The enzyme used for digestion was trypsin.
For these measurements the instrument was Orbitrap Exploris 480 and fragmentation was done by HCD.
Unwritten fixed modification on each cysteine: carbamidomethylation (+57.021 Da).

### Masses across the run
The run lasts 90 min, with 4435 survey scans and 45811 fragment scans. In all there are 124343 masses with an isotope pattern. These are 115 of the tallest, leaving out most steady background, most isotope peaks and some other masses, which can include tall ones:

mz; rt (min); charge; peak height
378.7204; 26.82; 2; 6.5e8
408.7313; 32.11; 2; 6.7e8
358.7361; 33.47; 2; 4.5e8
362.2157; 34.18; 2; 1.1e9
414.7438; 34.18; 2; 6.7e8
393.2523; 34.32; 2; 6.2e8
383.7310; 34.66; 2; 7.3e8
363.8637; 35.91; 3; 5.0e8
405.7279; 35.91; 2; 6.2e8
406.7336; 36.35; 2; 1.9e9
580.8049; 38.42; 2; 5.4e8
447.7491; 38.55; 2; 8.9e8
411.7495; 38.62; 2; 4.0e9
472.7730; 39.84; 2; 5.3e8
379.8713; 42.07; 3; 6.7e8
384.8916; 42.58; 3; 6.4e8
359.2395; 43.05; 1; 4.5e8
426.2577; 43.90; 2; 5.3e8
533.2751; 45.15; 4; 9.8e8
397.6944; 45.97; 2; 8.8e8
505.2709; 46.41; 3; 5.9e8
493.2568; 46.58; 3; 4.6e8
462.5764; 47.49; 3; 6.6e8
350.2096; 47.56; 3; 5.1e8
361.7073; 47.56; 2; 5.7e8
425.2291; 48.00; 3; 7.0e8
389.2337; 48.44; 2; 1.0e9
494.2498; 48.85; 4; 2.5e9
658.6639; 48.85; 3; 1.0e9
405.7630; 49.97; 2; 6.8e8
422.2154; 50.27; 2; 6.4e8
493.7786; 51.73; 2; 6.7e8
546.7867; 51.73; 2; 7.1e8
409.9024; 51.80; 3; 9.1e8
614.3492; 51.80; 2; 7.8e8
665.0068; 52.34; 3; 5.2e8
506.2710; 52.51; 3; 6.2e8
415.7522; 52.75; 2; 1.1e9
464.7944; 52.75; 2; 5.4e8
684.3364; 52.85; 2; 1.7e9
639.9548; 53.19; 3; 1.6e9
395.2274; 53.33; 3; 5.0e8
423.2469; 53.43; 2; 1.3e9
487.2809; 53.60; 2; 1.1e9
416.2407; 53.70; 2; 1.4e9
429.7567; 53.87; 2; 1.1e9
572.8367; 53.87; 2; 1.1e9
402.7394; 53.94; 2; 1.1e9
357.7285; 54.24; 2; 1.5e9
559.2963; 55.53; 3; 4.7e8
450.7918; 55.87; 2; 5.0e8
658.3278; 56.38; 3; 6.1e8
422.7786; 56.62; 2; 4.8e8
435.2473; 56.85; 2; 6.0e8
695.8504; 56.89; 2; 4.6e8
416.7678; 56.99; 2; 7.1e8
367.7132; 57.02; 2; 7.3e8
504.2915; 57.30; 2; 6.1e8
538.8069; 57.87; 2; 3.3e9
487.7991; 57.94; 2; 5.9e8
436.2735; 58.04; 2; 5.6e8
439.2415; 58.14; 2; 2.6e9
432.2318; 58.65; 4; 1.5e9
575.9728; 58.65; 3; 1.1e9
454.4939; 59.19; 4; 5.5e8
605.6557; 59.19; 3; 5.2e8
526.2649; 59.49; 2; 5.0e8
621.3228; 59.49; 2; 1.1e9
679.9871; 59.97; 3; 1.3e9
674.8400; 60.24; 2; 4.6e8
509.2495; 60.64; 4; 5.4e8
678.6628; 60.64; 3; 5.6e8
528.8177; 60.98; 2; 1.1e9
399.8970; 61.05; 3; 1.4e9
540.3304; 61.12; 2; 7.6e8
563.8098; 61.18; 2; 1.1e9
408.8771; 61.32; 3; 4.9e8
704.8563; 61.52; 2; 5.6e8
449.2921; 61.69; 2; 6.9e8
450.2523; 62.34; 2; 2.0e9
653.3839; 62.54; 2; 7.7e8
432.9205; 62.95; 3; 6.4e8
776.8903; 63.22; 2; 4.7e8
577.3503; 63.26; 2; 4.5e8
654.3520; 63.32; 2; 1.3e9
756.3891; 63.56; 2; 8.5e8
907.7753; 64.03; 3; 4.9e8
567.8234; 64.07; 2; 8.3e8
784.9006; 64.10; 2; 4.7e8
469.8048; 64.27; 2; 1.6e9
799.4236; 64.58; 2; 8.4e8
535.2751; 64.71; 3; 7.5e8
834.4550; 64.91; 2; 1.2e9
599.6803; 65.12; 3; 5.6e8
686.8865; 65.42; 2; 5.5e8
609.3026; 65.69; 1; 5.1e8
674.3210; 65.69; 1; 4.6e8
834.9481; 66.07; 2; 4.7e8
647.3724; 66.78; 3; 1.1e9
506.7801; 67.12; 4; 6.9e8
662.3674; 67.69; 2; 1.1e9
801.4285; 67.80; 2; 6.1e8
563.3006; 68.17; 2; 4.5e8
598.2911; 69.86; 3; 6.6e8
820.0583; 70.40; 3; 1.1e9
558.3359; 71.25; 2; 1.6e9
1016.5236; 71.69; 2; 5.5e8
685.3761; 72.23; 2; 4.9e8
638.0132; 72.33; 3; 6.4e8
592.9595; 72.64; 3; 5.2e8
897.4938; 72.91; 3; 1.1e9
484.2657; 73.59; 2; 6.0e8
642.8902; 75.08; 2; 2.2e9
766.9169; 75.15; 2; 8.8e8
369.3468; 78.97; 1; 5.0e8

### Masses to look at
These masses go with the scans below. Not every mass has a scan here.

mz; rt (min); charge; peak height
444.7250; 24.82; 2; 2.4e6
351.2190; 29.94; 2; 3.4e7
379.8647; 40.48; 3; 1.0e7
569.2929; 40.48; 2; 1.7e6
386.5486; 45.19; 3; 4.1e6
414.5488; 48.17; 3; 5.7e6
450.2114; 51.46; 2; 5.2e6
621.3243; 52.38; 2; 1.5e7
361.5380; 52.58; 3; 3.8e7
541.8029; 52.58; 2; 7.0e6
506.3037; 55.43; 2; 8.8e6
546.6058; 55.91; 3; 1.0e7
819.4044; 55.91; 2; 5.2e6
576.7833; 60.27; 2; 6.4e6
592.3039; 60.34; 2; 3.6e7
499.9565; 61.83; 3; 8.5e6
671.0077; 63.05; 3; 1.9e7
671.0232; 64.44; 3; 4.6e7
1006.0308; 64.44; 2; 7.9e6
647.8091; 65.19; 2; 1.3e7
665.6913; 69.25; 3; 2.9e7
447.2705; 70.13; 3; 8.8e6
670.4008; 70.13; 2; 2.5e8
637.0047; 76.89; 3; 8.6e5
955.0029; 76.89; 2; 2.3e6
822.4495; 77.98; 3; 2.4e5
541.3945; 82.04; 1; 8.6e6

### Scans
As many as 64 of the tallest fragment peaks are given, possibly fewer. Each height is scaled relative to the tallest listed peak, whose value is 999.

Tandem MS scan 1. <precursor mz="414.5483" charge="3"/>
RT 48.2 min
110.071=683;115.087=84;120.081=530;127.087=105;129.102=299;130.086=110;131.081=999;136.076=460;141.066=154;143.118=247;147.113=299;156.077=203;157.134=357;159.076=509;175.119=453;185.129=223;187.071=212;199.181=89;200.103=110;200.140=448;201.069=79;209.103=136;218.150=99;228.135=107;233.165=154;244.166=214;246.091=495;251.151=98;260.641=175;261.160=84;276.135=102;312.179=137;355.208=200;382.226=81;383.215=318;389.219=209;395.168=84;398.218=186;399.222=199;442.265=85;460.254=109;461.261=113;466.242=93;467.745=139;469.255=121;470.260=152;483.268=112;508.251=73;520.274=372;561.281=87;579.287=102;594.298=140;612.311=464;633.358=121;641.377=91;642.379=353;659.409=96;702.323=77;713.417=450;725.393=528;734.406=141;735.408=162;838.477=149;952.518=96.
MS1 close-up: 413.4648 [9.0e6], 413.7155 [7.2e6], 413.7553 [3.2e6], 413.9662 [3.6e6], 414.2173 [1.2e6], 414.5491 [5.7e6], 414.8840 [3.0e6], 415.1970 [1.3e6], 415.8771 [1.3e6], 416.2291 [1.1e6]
Interpretation: SAMNIIEQHAK
Conf.: firm, 99%
Fragment annotation: y1 147.11; y2 218.15; y3 355.21; y4 483.27; y5 612.31; y6 725.39; y7 838.48; y8 952.52; b2 159.08; y1-H2O 129.10; y1-NH3 130.09; y2-H2O 200.14; y4-NH3 466.24; y5-H2O 594.30; b2-H2O 141.07; a2 131.08; int EQH 395.17; int NIIE 470.26; int IEQH 508.25; Imm-H 110.07

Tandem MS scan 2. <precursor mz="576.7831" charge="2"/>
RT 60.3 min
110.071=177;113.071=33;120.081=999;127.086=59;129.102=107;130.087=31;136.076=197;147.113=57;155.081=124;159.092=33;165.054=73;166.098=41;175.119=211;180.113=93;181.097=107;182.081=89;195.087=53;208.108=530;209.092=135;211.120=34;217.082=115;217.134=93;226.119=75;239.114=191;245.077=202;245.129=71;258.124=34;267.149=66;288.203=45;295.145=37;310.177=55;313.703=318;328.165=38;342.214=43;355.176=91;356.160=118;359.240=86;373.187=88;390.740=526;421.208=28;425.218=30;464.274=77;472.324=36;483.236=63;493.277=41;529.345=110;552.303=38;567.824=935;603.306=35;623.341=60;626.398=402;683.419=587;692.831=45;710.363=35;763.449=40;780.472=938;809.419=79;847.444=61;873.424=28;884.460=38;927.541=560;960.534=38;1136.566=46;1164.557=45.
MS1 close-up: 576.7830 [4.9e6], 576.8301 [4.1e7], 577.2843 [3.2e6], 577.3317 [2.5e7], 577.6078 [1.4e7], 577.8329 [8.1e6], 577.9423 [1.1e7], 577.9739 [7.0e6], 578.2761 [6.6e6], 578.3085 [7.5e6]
Interpretation: DEVWAIEYK
Conf.: good, 90%
Fragment annotation: y1 147.11; y2 310.18; y4 552.30; y5 623.34; y6 809.42; b2 245.08; y1-H2O 129.10; y1-NH3 130.09; y3-H2O 421.21; a2 217.08; Imm-Y 136.08; Imm-W 159.09
Another precursor seems to contribute: QPFPGPGLAIR, charge 2, m/z 576.83; its peaks: y1 175.12; b2 226.12; y2 288.20; y3 359.24; b3 373.19; y4 472.32; y5 529.35; y6 626.40; y7 683.42; y8 780.47; y9 927.54

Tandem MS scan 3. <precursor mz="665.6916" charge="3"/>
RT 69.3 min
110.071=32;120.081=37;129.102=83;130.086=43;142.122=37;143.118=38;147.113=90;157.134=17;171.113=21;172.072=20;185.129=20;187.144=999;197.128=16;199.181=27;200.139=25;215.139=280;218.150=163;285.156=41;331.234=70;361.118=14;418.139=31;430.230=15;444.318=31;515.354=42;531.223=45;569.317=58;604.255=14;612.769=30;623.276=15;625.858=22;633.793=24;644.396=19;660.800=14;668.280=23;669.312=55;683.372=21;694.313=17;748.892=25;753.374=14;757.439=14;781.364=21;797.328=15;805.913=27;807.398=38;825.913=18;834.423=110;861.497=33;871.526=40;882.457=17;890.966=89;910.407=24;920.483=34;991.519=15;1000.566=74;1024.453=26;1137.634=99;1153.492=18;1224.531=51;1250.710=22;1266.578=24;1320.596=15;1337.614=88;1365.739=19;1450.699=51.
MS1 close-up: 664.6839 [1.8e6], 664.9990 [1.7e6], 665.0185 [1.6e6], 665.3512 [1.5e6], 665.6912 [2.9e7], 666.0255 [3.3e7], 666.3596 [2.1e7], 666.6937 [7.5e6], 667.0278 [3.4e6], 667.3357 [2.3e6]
Interpretation: TIIGNMDIHENLEALIAK
Conf.: fair, 75%
Next best: TIIGNMDIHENLEALLAK - speculative, 20%
Fragment annotation under the best match: y1 147.11; y2 218.15; y3 331.23; y4 444.32; y5 515.35; y6 644.40; y8 871.53; y9 1000.57; y10 1137.63; y10++ 569.32; y11 1250.71; y11++ 625.86; y12 1365.74; y12++ 683.37; y13++ 748.89; y14++ 805.91; y15++ 834.42; y16++ 890.97; b2 215.14; y1-H2O 129.10; y1-NH3 130.09; y2-H2O 200.14; y15-NH3++ 825.91; y16-NH3++ 882.46; b2-H2O 197.13; a2 187.14; int IG-CO 143.12; int AL-CO 157.13; int IG 171.11; int GN 172.07; int AL 185.13; int IGN 285.16; int NMD 361.12; int GNMD 418.14; Imm-H 110.07

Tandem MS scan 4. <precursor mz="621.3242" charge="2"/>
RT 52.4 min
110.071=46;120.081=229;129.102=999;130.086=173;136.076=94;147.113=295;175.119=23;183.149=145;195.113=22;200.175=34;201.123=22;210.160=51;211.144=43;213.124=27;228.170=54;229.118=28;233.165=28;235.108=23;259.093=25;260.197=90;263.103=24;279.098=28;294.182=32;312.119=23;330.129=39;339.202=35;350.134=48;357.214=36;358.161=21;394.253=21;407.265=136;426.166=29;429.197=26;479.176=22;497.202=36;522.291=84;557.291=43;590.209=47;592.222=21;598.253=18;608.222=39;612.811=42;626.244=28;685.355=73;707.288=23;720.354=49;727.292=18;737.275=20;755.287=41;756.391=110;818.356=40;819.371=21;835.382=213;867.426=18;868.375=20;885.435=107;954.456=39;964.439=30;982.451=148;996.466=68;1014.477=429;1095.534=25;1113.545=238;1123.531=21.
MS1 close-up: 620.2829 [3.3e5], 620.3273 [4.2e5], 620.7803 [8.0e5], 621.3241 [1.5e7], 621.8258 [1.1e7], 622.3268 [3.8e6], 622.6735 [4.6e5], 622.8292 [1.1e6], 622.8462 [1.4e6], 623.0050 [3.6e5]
Interpretation: KVEEAYDFIK
Conf.: firm, 99%
Fragment annotation: y1 147.11; y2 260.20; y3 407.27; y4 522.29; y5 685.36; y6 756.39; y7 885.44; y8 1014.48; y9 1113.55; b2 228.17; b3 357.21; b5 557.29; b6 720.35; b7 835.38; b8 982.45; b9 1095.53; y1-H2O 129.10; y1-NH3 130.09; y7-H2O 867.43; y8-H2O 996.47; b2-H2O 210.16; b2-NH3 211.14; b3-H2O 339.20; b7-NH3 818.36; b8-H2O 964.44; a2 200.18; a8 954.46; precursor-NH3++ 612.81; int VE-CO 201.12; int VE 229.12; int AY 235.11; int EE 259.09; int DF 263.10; int YD 279.10; int EEA-H2O 312.12; int EEA 330.13; int AYD 350.13; int VEE 358.16; int YDF 426.17; int VEEA 429.20; int EAYD 479.18; int AYDF 497.20; Imm-F 120.08; Imm-Y 136.08

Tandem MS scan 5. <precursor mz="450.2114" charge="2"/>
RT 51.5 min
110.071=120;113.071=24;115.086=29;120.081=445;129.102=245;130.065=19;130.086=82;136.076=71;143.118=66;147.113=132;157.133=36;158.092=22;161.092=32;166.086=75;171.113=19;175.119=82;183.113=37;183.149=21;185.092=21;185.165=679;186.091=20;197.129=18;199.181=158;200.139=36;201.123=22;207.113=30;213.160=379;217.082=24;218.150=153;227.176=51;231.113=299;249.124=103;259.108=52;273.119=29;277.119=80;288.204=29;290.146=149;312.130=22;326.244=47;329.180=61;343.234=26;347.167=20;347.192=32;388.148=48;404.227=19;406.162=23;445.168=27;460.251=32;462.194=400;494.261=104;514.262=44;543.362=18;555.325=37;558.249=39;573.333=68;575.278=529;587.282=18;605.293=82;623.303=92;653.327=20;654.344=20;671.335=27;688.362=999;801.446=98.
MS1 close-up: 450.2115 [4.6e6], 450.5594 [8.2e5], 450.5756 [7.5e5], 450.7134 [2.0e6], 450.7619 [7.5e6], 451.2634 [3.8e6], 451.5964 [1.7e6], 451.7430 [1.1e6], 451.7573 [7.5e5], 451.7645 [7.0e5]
Interpretation: EFEFEAK
Conf.: firm, 99%
Fragment annotation: y1 147.11; y2 218.15; y3 347.19; y4 494.26; y5 623.30; b2 277.12; b3 406.16; y1-H2O 129.10; y1-NH3 130.09; y2-H2O 200.14; y2-NH3 201.12; y3-H2O 329.18; y5-H2O 605.29; b2-H2O 259.11; b3-H2O 388.15; a2 249.12; Imm-F 120.08

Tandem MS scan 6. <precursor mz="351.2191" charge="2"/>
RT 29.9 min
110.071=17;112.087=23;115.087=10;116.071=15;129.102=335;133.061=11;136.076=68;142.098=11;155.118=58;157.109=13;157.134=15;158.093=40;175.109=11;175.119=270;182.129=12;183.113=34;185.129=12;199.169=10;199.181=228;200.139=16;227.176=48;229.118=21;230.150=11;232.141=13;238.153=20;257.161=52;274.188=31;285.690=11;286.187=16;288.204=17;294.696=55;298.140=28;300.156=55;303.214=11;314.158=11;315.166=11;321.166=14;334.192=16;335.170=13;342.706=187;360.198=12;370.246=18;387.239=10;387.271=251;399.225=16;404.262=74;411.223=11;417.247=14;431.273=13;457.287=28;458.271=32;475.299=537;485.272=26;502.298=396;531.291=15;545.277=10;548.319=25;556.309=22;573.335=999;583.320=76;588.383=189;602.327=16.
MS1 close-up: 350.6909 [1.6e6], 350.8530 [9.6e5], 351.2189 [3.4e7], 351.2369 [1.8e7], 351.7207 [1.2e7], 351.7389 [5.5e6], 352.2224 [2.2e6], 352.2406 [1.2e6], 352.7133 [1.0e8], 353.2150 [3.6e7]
Interpretation: no confident match

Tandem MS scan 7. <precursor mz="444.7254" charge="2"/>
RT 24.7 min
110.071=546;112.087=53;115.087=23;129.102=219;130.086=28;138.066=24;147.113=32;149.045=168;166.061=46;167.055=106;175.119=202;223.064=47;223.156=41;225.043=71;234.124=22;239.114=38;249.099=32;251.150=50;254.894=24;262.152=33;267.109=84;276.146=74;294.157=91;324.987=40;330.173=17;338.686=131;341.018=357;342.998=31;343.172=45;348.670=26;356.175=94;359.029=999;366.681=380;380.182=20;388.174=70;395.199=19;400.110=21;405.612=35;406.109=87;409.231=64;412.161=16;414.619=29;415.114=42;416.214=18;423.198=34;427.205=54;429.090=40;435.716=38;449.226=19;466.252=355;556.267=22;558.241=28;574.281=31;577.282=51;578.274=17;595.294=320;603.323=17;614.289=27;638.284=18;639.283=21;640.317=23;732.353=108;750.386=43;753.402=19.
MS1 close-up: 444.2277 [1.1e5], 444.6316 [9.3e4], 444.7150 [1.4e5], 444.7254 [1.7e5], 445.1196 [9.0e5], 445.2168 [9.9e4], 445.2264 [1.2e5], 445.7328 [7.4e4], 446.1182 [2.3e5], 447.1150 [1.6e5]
Interpretation: GVHEGPHR
Conf.: firm, 99%
Fragment annotation: y1 175.12; y3 409.23; y4 466.25; y5 595.29; y6 732.35; y6++ 366.68; y7++ 416.21; b3 294.16; b4 423.20; y4-NH3 449.23; y5-NH3 578.27; b3-H2O 276.15; a2 129.10; precursor-H2O++ 435.72; int HE-CO 239.11; int HE-H2O 249.10; int HE 267.11; Imm-H 110.07; Imm-R-NH3 112.09

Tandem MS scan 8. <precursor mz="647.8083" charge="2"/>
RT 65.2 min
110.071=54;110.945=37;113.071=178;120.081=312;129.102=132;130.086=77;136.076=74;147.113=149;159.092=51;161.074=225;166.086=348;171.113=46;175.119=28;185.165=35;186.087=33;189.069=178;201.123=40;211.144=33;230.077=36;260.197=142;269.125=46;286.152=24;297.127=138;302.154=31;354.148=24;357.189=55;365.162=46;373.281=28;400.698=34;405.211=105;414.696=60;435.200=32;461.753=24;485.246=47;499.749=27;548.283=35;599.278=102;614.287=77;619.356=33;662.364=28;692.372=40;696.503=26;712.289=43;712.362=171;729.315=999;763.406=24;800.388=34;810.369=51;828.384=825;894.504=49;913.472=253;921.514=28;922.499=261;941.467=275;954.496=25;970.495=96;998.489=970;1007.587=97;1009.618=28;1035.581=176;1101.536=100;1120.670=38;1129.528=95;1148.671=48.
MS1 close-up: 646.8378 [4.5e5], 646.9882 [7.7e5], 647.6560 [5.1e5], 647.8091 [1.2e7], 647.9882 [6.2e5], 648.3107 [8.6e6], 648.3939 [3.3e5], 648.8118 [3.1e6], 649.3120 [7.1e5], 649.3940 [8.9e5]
Interpretation: RAEGAEDVIGMF
Conf.: firm, 99%
Fragment annotation: y1 166.09; y2 297.13; y3 354.15; y7 810.37; b3 357.19; b5 485.25; b6 614.29; b7 729.32; b7++ 365.16; b8 828.38; b8++ 414.70; b9 941.47; b10 998.49; b10++ 499.75; b11 1129.53; b7-NH3 712.29; a8 800.39; a9 913.47; a10 970.50; a11 1101.54; int GM-CO 161.07; int IG 171.11; int GM 189.07; int IGM 302.15; Imm-F 120.08

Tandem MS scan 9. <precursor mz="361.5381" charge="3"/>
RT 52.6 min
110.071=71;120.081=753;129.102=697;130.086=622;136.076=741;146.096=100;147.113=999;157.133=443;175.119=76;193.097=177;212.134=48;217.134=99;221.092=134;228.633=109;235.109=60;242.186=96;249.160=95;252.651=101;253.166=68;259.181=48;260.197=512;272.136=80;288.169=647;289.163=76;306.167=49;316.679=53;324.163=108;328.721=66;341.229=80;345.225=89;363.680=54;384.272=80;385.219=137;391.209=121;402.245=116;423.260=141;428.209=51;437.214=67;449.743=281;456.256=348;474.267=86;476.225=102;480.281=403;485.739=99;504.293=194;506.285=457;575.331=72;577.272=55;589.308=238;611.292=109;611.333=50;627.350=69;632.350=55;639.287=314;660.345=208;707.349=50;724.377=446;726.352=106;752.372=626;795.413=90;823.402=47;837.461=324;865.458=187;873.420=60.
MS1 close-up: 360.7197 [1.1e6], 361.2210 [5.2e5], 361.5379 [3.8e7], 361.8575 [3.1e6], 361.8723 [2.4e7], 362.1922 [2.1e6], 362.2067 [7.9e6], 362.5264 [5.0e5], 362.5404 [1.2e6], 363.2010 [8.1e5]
Interpretation: ALRDFGYLK
Conf.: firm, 99%
Fragment annotation: y1 147.11; y2 260.20; y3 423.26; y3++ 212.13; y4 480.28; y5 627.35; y7++ 449.74; y8++ 506.29; b3 341.23; b4 456.26; b4++ 228.63; b6 660.35; b7 823.40; y1-H2O 129.10; y1-NH3 130.09; y2-H2O 242.19; a2 157.13; a6 632.35; a7 795.41; int GY-CO 193.10; int GY 221.09; int RD 272.14; int LRD 385.22; int RDFG 476.23; Imm-F 120.08; Imm-Y 136.08
Another precursor seems to contribute: LPFDHELGR, charge 3, m/z 361.86; its peaks: y1 175.12; y3 345.23; y4 474.27; y6 726.35; y7 873.42

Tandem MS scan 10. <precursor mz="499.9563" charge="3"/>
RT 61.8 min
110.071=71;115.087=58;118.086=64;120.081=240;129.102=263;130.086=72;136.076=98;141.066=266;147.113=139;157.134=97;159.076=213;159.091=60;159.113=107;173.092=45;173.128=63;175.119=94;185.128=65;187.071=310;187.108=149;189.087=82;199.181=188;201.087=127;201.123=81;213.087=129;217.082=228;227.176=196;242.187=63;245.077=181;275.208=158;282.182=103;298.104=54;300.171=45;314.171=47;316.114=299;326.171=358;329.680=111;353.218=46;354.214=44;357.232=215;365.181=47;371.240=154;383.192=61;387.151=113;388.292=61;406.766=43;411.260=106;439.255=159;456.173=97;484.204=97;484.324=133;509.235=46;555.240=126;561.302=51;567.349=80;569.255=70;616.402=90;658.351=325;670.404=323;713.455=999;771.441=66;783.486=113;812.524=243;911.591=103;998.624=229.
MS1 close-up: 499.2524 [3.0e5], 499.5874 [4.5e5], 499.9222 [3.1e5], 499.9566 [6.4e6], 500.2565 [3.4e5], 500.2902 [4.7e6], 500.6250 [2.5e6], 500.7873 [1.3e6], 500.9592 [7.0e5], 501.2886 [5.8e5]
Interpretation: ADEALSVVPDLIKK
Conf.: firm, 99%
Fragment annotation: y1 147.11; y2 275.21; y3 388.29; y5 616.40; y6 713.46; y6++ 357.23; y7 812.52; y7++ 406.77; y8 911.59; y9 998.62; b2 187.07; b3 316.11; b4 387.15; y1-H2O 129.10; y1-NH3 130.09; b3-H2O 298.10; b6-H2O 569.26; a2 159.08; int EAL 314.17; int PDL 326.17; int PDLI 439.26; int PDLIK 567.35

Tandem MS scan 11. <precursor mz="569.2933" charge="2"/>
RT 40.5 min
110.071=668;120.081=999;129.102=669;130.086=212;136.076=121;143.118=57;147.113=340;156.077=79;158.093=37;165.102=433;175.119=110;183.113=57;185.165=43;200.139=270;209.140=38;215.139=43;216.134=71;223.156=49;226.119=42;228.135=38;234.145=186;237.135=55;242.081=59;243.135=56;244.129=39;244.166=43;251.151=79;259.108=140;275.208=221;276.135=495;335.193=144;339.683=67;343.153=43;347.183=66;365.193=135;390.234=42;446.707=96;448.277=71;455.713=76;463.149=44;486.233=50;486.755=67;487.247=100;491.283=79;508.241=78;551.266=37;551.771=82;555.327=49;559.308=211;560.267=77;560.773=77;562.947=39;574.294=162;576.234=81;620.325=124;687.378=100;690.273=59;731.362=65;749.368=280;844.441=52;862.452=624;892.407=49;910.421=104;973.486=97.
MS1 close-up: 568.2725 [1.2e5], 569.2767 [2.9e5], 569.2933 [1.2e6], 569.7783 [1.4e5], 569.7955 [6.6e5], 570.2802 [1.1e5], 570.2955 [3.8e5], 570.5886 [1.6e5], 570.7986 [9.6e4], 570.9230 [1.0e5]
Interpretation: FQIEETDKK
Conf.: firm, 99%
Fragment annotation: y1 147.11; y2 275.21; y3 390.23; y4 491.28; y5 620.33; y6 749.37; y7 862.45; b2 276.14; y1-H2O 129.10; y1-NH3 130.09; y6-H2O 731.36; y7-H2O 844.44; y8-NH3 973.49; y8-H2O++ 486.76; y8-NH3++ 487.25; b2-NH3 259.11; int IE-CO 215.14; int DK-CO 216.13; int IE 243.14; int DK 244.13; Imm-F 120.08

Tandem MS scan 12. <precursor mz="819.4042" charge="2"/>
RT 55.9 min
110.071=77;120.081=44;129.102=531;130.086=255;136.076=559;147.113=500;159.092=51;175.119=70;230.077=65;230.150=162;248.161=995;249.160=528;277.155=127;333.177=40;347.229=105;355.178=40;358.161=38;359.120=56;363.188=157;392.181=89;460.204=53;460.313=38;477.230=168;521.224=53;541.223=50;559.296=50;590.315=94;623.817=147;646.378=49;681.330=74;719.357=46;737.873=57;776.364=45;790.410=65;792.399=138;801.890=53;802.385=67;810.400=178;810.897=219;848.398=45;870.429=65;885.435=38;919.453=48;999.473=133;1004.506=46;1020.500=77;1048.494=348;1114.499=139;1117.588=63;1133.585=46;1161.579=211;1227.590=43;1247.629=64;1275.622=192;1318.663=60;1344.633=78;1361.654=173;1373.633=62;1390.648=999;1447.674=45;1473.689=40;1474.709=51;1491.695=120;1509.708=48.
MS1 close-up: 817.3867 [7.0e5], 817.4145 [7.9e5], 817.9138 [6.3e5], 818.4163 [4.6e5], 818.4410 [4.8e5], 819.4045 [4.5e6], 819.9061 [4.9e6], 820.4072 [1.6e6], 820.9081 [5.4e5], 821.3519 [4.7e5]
Interpretation: YLDELREEINDTK
Conf.: firm, 99%
Fragment annotation: y1 147.11; y2 248.16; y3 363.19; y4 477.23; y5 590.32; y6 719.36; y7 848.40; y8 1004.51; y9 1117.59; y9++ 559.30; y10++ 623.82; y11 1361.65; y11++ 681.33; y12++ 737.87; b2 277.16; b3 392.18; b4 521.22; b6 790.41; b7 919.45; b8 1048.49; b9 1161.58; b10 1275.62; b11 1390.65; b12 1491.70; y1-H2O 129.10; y1-NH3 130.09; y2-H2O 230.15; y4-NH3 460.20; y11-NH3 1344.63; b11-NH3 1373.63; b12-H2O 1473.69; a2 249.16; a8 1020.50; a9 1133.59; a10 1247.63; precursor-H2O++ 810.40; precursor-NH3++ 810.90; int ND 230.08; int LDE 358.16; Imm-Y 136.08

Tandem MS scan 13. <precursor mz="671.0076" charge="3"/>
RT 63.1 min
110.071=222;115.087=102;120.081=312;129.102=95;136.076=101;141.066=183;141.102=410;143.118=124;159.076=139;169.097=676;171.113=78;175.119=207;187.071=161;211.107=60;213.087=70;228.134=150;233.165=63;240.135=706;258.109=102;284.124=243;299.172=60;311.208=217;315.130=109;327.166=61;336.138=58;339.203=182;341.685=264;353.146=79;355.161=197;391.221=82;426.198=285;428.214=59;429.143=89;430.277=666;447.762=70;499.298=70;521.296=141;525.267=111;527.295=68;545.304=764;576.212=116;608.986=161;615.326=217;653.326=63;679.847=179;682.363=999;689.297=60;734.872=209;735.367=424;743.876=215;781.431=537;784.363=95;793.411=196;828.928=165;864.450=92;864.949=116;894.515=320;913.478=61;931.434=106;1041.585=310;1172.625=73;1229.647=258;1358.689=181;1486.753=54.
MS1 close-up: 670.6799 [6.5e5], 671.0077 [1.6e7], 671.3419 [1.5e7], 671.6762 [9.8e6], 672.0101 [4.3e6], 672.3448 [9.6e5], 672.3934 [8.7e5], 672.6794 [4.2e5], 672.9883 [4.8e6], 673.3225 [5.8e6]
Interpretation: ADPAAVQEGMFLVHN[+0.9840]GVVR
Conf.: firm, 99%
Fragment annotation: y1 175.12; y4 430.28; y5 545.30; y6 682.36; y6++ 341.69; y7 781.43; y7++ 391.22; y8 894.52; y8++ 447.76; y9 1041.59; y9++ 521.30; y10 1172.63; y11 1229.65; y11++ 615.33; y12 1358.69; y12++ 679.85; y13 1486.75; y13++ 743.88; y14++ 793.41; y15++ 828.93; y16++ 864.45; y17+++ 608.99; b2 187.07; b3 284.12; b4 355.16; b5 426.20; b6 525.27; b7 653.33; y13-H2O++ 734.87; y13-NH3++ 735.37; a2 159.08; a4 327.17; int PA-CO 141.10; int AV-CO 143.12; int PA 169.10; int AV 171.11; int DP 213.09; int VQ 228.13; int PAA 240.14; int QE 258.11; int AVQ 299.17; int QEG 315.13; int GMF 336.14; int PAAV 339.20; int AVQE 428.21; Imm-H 110.07; Imm-F 120.08; y16++ isotope 864.95

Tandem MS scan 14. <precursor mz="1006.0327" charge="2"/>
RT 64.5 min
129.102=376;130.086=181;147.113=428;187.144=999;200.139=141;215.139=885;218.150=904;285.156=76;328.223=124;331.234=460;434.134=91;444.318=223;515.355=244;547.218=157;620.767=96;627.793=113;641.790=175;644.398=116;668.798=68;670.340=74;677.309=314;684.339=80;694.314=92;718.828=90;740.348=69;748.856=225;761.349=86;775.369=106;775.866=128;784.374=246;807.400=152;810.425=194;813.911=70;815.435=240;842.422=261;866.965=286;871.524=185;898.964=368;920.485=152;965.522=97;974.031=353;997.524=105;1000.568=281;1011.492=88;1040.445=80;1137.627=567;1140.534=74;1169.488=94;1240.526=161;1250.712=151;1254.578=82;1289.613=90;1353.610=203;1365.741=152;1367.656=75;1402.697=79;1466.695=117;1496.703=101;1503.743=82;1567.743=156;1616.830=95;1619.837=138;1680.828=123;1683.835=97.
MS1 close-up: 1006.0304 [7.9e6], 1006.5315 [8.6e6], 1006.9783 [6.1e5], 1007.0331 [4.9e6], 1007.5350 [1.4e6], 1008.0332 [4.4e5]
Interpretation: TIIGNM[+15.9949]DIHENLEALIAK
Conf.: fair, 75%
Next best: TIIGNM[+15.9949]DIHENLEALLAK - speculative, 20%
Fragment annotation under the best match: y1 147.11; y2 218.15; y3 331.23; y4 444.32; y5 515.36; y6 644.40; y8 871.52; y9 1000.57; y10 1137.63; y11 1250.71; y12 1365.74; y14++ 813.91; y15 1683.84; y15++ 842.42; y16++ 898.96; b2 215.14; b3 328.22; b7 761.35; b9 1011.49; b10 1140.53; b11 1254.58; b11++ 627.79; b12 1367.66; b12++ 684.34; b13 1496.70; b13++ 748.86; b14 1567.74; b14++ 784.37; b15 1680.83; y1-H2O 129.10; y1-NH3 130.09; y2-H2O 200.14; y15-CH4SO 1619.84; y15-CH4SO++ 810.43; y16-CH4SO++ 866.97; b13-NH3++ 740.35; b14-CH4SO 1503.74; b14-H2O++ 775.37; b14-NH3++ 775.87; b15-CH4SO 1616.83; a2 187.14; precursor-CH4SO++ 974.03; precursor-NH3++ 997.52; int IGN 285.16; int GNM[+15.9949]D 434.13

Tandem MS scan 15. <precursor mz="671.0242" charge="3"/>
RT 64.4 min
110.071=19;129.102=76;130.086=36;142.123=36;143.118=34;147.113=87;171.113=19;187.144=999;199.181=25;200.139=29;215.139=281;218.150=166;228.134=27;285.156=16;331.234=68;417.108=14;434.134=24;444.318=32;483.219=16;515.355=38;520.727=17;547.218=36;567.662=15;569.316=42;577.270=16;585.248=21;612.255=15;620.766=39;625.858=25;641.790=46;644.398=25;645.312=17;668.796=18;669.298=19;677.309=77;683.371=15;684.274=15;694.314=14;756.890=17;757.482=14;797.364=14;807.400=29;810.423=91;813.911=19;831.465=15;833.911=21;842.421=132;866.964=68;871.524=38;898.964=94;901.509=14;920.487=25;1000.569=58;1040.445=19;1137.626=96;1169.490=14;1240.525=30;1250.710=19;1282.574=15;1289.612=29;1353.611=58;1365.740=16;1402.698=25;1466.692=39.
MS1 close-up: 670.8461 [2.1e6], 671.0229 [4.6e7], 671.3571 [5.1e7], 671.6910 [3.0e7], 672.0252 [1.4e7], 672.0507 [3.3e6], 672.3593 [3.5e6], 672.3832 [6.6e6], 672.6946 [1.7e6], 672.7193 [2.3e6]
Interpretation: TIIGNM[+15.9949]DIHENLEALIAK
Conf.: fair, 75%
Next best: TIIGNM[+15.9949]DIHENLEALLAK - speculative, 20%
Fragment annotation under the best match: y1 147.11; y2 218.15; y3 331.23; y4 444.32; y5 515.36; y6 644.40; y7 757.48; y8 871.52; y9 1000.57; y10 1137.63; y10++ 569.32; y11 1250.71; y11++ 625.86; y12 1365.74; y12++ 683.37; y13++ 756.89; y14++ 813.91; y15++ 842.42; y16++ 898.96; b2 215.14; y1-H2O 129.10; y1-NH3 130.09; y2-H2O 200.14; y15-CH4SO++ 810.42; y15-NH3++ 833.91; y16-CH4SO++ 866.96; a2 187.14; int IG-CO 143.12; int IG 171.11; int NL 228.13; int IGN 285.16; int GNM[+15.9949]D 434.13; Imm-H 110.07

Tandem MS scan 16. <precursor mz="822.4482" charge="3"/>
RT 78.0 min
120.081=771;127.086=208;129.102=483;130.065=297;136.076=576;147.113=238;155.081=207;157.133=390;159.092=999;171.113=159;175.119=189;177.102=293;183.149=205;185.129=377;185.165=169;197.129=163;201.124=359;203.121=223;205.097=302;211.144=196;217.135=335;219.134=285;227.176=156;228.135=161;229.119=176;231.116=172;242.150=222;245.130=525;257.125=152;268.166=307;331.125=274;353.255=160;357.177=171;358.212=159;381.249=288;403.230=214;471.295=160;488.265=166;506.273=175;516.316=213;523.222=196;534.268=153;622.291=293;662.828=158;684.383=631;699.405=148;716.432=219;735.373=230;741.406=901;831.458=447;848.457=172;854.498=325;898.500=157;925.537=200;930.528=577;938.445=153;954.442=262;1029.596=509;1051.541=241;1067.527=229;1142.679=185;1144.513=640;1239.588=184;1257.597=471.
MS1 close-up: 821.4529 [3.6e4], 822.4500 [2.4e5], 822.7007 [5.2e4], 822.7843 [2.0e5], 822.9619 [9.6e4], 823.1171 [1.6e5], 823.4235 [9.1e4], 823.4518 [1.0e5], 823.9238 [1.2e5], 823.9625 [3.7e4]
Interpretation: GPIINQGCNIQQIVVDTVLNAAK
Conf.: firm, 99%
Fragment annotation: y1 147.11; y4 403.23; y5 516.32; y7 716.43; y8 831.46; y9 930.53; y10 1029.60; y11 1142.68; b2 155.08; b3 268.17; b4 381.25; b9 954.44; b10 1067.53; y1-H2O 129.10; y2-NH3 201.12; y7-NH3 699.41; a2 127.09; a4 353.26; int NAA 257.13

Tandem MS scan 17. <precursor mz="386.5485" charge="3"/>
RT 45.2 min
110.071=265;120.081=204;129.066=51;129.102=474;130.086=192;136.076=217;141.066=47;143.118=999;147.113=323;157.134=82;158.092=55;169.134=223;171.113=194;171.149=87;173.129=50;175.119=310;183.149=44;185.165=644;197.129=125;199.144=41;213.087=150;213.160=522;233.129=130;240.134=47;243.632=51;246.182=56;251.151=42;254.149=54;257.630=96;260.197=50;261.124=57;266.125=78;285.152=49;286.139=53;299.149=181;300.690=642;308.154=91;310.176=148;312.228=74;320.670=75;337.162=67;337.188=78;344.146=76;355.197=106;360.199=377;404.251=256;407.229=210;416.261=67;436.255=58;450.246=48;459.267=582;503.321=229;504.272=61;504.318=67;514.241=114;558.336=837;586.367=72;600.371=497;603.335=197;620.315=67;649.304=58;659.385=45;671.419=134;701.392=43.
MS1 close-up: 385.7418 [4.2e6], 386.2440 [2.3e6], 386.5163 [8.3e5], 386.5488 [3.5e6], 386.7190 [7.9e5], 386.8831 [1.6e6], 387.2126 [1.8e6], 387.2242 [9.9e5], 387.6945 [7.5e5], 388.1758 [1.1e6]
Interpretation: AGAHISTIPYK
Conf.: good, 90%
Fragment annotation: y1 147.11; y2 310.18; y3 407.23; b2 129.07; b4 337.16; b5 450.25; y1-H2O 129.10; y1-NH3 130.09; b7-H2O 620.32; Imm-H 110.07; Imm-Y 136.08
Another precursor seems to contribute: VLVVGAGR, charge 2, m/z 385.75; its peaks: y1 175.12; b2 213.16; b3 312.23; y4 360.20; y5 459.27; y6 558.34; y7 671.42

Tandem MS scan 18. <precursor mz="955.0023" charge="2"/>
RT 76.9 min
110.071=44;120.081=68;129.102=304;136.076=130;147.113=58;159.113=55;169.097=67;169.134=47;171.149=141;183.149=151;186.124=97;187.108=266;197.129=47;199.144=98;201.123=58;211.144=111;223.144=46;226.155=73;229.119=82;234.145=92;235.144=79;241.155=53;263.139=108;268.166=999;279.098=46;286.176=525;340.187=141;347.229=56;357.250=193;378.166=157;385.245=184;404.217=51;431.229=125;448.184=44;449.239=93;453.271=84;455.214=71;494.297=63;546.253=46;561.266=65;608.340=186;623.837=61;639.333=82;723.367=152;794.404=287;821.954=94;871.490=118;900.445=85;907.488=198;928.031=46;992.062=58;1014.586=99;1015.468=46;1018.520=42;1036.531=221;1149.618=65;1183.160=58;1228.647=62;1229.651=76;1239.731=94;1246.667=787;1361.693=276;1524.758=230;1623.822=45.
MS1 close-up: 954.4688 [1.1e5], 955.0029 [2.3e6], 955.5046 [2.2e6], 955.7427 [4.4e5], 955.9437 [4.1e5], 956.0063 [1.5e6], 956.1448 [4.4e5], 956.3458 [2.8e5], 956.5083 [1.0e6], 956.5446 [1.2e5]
Interpretation: VSVVYDPIEIADNFLSK
Conf.: firm, 99%
Fragment annotation: y1 147.11; y2 234.15; y3 347.23; y4 494.30; y5 608.34; y6 723.37; y7 794.40; y8 907.49; y9 1036.53; y10 1149.62; y11 1246.67; y11++ 623.84; y12 1361.69; y13 1524.76; y14 1623.82; b2 187.11; b3 286.18; b4 385.25; y1-H2O 129.10; y9-H2O 1018.52; y11-H2O 1228.65; y11-NH3 1229.65; b2-H2O 169.10; b3-H2O 268.17; a2 159.11; a4 357.25; int VV-CO 171.15; int PI-CO 183.15; int VV 199.14; int LS 201.12; int PI 211.14; int VY-CO 235.14; int VY 263.14; int YD 279.10; int PIE 340.19; int VYD 378.17; int ADNF 448.18; int SVVY 449.24; int PIEI 453.27; int DPIE 455.21; int PIEIAD 639.33; Imm-F 120.08; Imm-Y 136.08

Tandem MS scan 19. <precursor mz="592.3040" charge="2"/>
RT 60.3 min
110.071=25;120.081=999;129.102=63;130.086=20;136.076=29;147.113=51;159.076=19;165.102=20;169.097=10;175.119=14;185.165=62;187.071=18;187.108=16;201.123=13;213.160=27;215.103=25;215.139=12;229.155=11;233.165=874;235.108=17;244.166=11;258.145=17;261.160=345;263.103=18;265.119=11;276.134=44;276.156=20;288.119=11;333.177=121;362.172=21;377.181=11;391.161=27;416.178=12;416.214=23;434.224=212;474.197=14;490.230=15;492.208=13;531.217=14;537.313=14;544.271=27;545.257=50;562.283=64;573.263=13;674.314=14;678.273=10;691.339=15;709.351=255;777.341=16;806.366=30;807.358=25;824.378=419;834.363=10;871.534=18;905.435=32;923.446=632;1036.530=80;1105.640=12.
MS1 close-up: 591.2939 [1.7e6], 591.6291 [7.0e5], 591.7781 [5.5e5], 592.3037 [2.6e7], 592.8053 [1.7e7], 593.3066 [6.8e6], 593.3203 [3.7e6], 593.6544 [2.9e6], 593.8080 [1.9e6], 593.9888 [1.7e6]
Interpretation: FLVDFQTGEK
Conf.: firm, 99%
Fragment annotation: y1 147.11; y2 276.16; y3 333.18; y4 434.22; y5 562.28; y6 709.35; y7 824.38; y8 923.45; y9 1036.53; b2 261.16; y1-H2O 129.10; y1-NH3 130.09; y2-H2O 258.15; y4-H2O 416.21; y5-H2O 544.27; y5-NH3 545.26; y6-H2O 691.34; y7-H2O 806.37; y7-NH3 807.36; y8-H2O 905.44; a2 233.17; int TG 159.08; int LV-CO 185.17; int GE 187.07; int VD-CO 187.11; int LV 213.16; int VD 215.10; int DF-CO 235.11; int DF 263.10; int FQ 276.13; int TGE 288.12; int VDF 362.17; int FQT 377.18; int DFQ 391.16; int QTGE 416.18; int VDFQ 490.23; int DFQT 492.21; Imm-F 120.08

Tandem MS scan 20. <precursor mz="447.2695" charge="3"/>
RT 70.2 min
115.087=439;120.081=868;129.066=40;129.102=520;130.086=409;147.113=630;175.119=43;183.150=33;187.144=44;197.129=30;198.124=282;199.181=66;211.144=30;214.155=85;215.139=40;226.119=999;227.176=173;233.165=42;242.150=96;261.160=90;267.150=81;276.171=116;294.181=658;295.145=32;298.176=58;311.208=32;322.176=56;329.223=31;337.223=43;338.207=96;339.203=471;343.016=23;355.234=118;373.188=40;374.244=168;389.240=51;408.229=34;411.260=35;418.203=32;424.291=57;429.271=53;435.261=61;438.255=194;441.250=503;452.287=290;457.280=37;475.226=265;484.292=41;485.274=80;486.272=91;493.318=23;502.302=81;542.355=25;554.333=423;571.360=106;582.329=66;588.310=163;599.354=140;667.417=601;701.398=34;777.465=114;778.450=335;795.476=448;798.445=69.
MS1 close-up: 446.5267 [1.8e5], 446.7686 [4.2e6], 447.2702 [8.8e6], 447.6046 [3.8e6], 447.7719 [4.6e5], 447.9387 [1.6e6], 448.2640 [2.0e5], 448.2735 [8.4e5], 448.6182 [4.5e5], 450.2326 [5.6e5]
Interpretation: ITTILPILGGGER
Conf.: good, 90%
Fragment annotation: y1 175.12; y4 418.20; y5 475.23; y6 588.31; y7 701.40; y8 798.45; b2 215.14; b4 429.27; b5 542.36; y11-H2O++ 554.33; b2-H2O 197.13; b3-H2O 298.18; b4-H2O 411.26; a2 187.14

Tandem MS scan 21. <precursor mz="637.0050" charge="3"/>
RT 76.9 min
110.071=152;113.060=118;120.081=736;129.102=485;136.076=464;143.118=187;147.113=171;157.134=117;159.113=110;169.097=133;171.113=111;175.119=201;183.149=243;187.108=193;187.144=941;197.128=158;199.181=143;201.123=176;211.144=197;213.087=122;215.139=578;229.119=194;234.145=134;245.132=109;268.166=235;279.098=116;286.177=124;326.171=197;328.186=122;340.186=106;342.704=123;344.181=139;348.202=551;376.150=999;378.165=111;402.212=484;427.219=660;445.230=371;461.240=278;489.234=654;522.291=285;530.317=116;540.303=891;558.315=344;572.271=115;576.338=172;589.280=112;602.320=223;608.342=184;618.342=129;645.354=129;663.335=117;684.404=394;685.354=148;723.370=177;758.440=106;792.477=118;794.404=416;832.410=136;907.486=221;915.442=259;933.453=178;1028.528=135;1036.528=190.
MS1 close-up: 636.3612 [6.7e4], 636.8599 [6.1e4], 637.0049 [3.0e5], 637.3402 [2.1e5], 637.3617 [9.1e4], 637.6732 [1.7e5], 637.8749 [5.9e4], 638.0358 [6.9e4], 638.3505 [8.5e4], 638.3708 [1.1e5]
The same neutral mass as scan 18, at another charge and at about the same time. Shared peaks include scan 18's b3, y1, y2, y5, y6, y7, y8 and y9.
Interpretation: VSVVYDPIEIADNFLSK
Conf.: firm, 99%
Fragment annotation: y1 147.11; y2 234.15; y5 608.34; y6 723.37; y7 794.40; y8 907.49; y9 1036.53; b2 187.11; b3 286.18; b6 663.34; y1-H2O 129.10; b2-H2O 169.10; b3-H2O 268.17; a2 159.11; int DPI 326.17; int PIE 340.19; int YDP 376.15; int VYD 378.17; int YDPI 489.23; Imm-F 120.08; Imm-Y 136.08

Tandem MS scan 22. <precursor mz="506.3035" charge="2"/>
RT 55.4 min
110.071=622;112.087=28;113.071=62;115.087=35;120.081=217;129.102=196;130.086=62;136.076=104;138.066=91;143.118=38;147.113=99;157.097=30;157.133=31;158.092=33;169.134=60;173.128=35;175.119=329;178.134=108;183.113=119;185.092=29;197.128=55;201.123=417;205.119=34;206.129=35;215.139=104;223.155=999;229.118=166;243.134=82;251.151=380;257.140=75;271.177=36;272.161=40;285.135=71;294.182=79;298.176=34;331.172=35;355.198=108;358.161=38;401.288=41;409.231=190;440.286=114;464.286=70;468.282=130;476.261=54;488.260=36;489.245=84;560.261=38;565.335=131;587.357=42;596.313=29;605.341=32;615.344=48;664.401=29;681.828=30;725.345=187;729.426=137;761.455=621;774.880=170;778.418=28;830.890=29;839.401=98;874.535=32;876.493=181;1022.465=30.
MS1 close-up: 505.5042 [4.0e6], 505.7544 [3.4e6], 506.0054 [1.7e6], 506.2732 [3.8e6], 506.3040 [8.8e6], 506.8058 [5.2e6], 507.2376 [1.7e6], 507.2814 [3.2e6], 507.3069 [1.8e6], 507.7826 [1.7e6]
Interpretation: HIPVTGLFK
Conf.: firm, 99%
Fragment annotation: y1 147.11; y2 294.18; y4 464.29; y5 565.34; y6 664.40; y7 761.46; y8 874.54; b2 251.15; b6 605.34; y1-H2O 129.10; y1-NH3 130.09; a2 223.16; int PV-CO 169.13; int VT-CO 173.13; int VT-H2O 183.11; int PV 197.13; int VT 201.12; int TGL 272.16; int PVT 298.18; int PVTG 355.20; int PVTGL 468.28; Imm-H 110.07; Imm-F 120.08

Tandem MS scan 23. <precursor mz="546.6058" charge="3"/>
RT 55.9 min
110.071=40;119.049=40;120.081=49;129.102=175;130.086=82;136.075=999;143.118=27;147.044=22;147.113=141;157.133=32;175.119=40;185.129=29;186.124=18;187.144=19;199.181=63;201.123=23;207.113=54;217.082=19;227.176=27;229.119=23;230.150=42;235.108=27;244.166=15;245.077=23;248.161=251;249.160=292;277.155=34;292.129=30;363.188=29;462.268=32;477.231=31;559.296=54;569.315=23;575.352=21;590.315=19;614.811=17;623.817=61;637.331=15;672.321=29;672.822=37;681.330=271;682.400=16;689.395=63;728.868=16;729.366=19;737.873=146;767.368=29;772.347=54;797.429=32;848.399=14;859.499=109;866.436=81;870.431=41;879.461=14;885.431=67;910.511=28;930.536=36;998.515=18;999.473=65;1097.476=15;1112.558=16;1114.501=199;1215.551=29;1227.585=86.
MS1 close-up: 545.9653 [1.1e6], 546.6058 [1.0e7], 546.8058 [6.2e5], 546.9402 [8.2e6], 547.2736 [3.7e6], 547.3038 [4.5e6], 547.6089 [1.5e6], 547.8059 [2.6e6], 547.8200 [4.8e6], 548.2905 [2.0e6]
The same neutral mass as scan 12, at another charge and at about the same time. The peaks in common include scan 12's y3, y4, y5, y7, y9++, y10++, y11++ and y12++.
Interpretation: YLDELREEINDTK
Conf.: firm, 99%
Fragment annotation: y1 147.11; y2 248.16; y3 363.19; y4 477.23; y5 590.32; y7 848.40; y9++ 559.30; y10++ 623.82; y11++ 681.33; y12++ 737.87; b2 277.16; y1-H2O 129.10; y1-NH3 130.09; y2-H2O 230.15; y10-H2O++ 614.81; y11-H2O++ 672.32; y11-NH3++ 672.82; y12-H2O++ 728.87; y12-NH3++ 729.37; a2 249.16; int LD-CO 201.12; int DT 217.08; int LD 229.12; int DE 245.08; Imm-Y 136.08
Another precursor seems to contribute: YAGLNLTVSR, charge 2, m/z 547.30; its peaks: y1 175.12; b2 235.11; b3 292.13; y4 462.27; y5 575.35; y6 689.40; y8 859.50; y9 930.54

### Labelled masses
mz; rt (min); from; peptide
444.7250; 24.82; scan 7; GVHEGPHR
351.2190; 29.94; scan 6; unlabelled
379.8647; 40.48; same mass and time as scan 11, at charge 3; FQIEETDKK
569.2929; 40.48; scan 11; FQIEETDKK
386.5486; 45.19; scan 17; AGAHISTIPYK
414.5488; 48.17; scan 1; SAMNIIEQHAK
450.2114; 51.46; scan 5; EFEFEAK
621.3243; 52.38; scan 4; KVEEAYDFIK
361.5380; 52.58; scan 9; ALRDFGYLK
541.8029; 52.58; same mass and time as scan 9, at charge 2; ALRDFGYLK
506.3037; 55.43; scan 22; HIPVTGLFK
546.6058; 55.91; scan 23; YLDELREEINDTK
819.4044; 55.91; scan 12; YLDELREEINDTK
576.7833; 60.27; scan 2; DEVWAIEYK
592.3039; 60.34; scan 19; FLVDFQTGEK
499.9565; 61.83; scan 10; ADEALSVVPDLIKK
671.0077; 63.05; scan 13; ADPAAVQEGMFLVHN[+0.9840]GVVR
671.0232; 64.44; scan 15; TIIGNM[+15.9949]DIHENLEALIAK (I or L uncertain)
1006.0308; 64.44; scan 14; TIIGNM[+15.9949]DIHENLEALIAK (I or L uncertain)
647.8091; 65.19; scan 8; RAEGAEDVIGMF
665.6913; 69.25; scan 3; TIIGNMDIHENLEALIAK (I or L uncertain)
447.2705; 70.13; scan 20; ITTILPILGGGER
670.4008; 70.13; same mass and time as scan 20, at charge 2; ITTILPILGGGER
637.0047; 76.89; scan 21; VSVVYDPIEIADNFLSK
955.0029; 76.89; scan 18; VSVVYDPIEIADNFLSK
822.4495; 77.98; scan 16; GPIINQGCNIQQIVVDTVLNAAK
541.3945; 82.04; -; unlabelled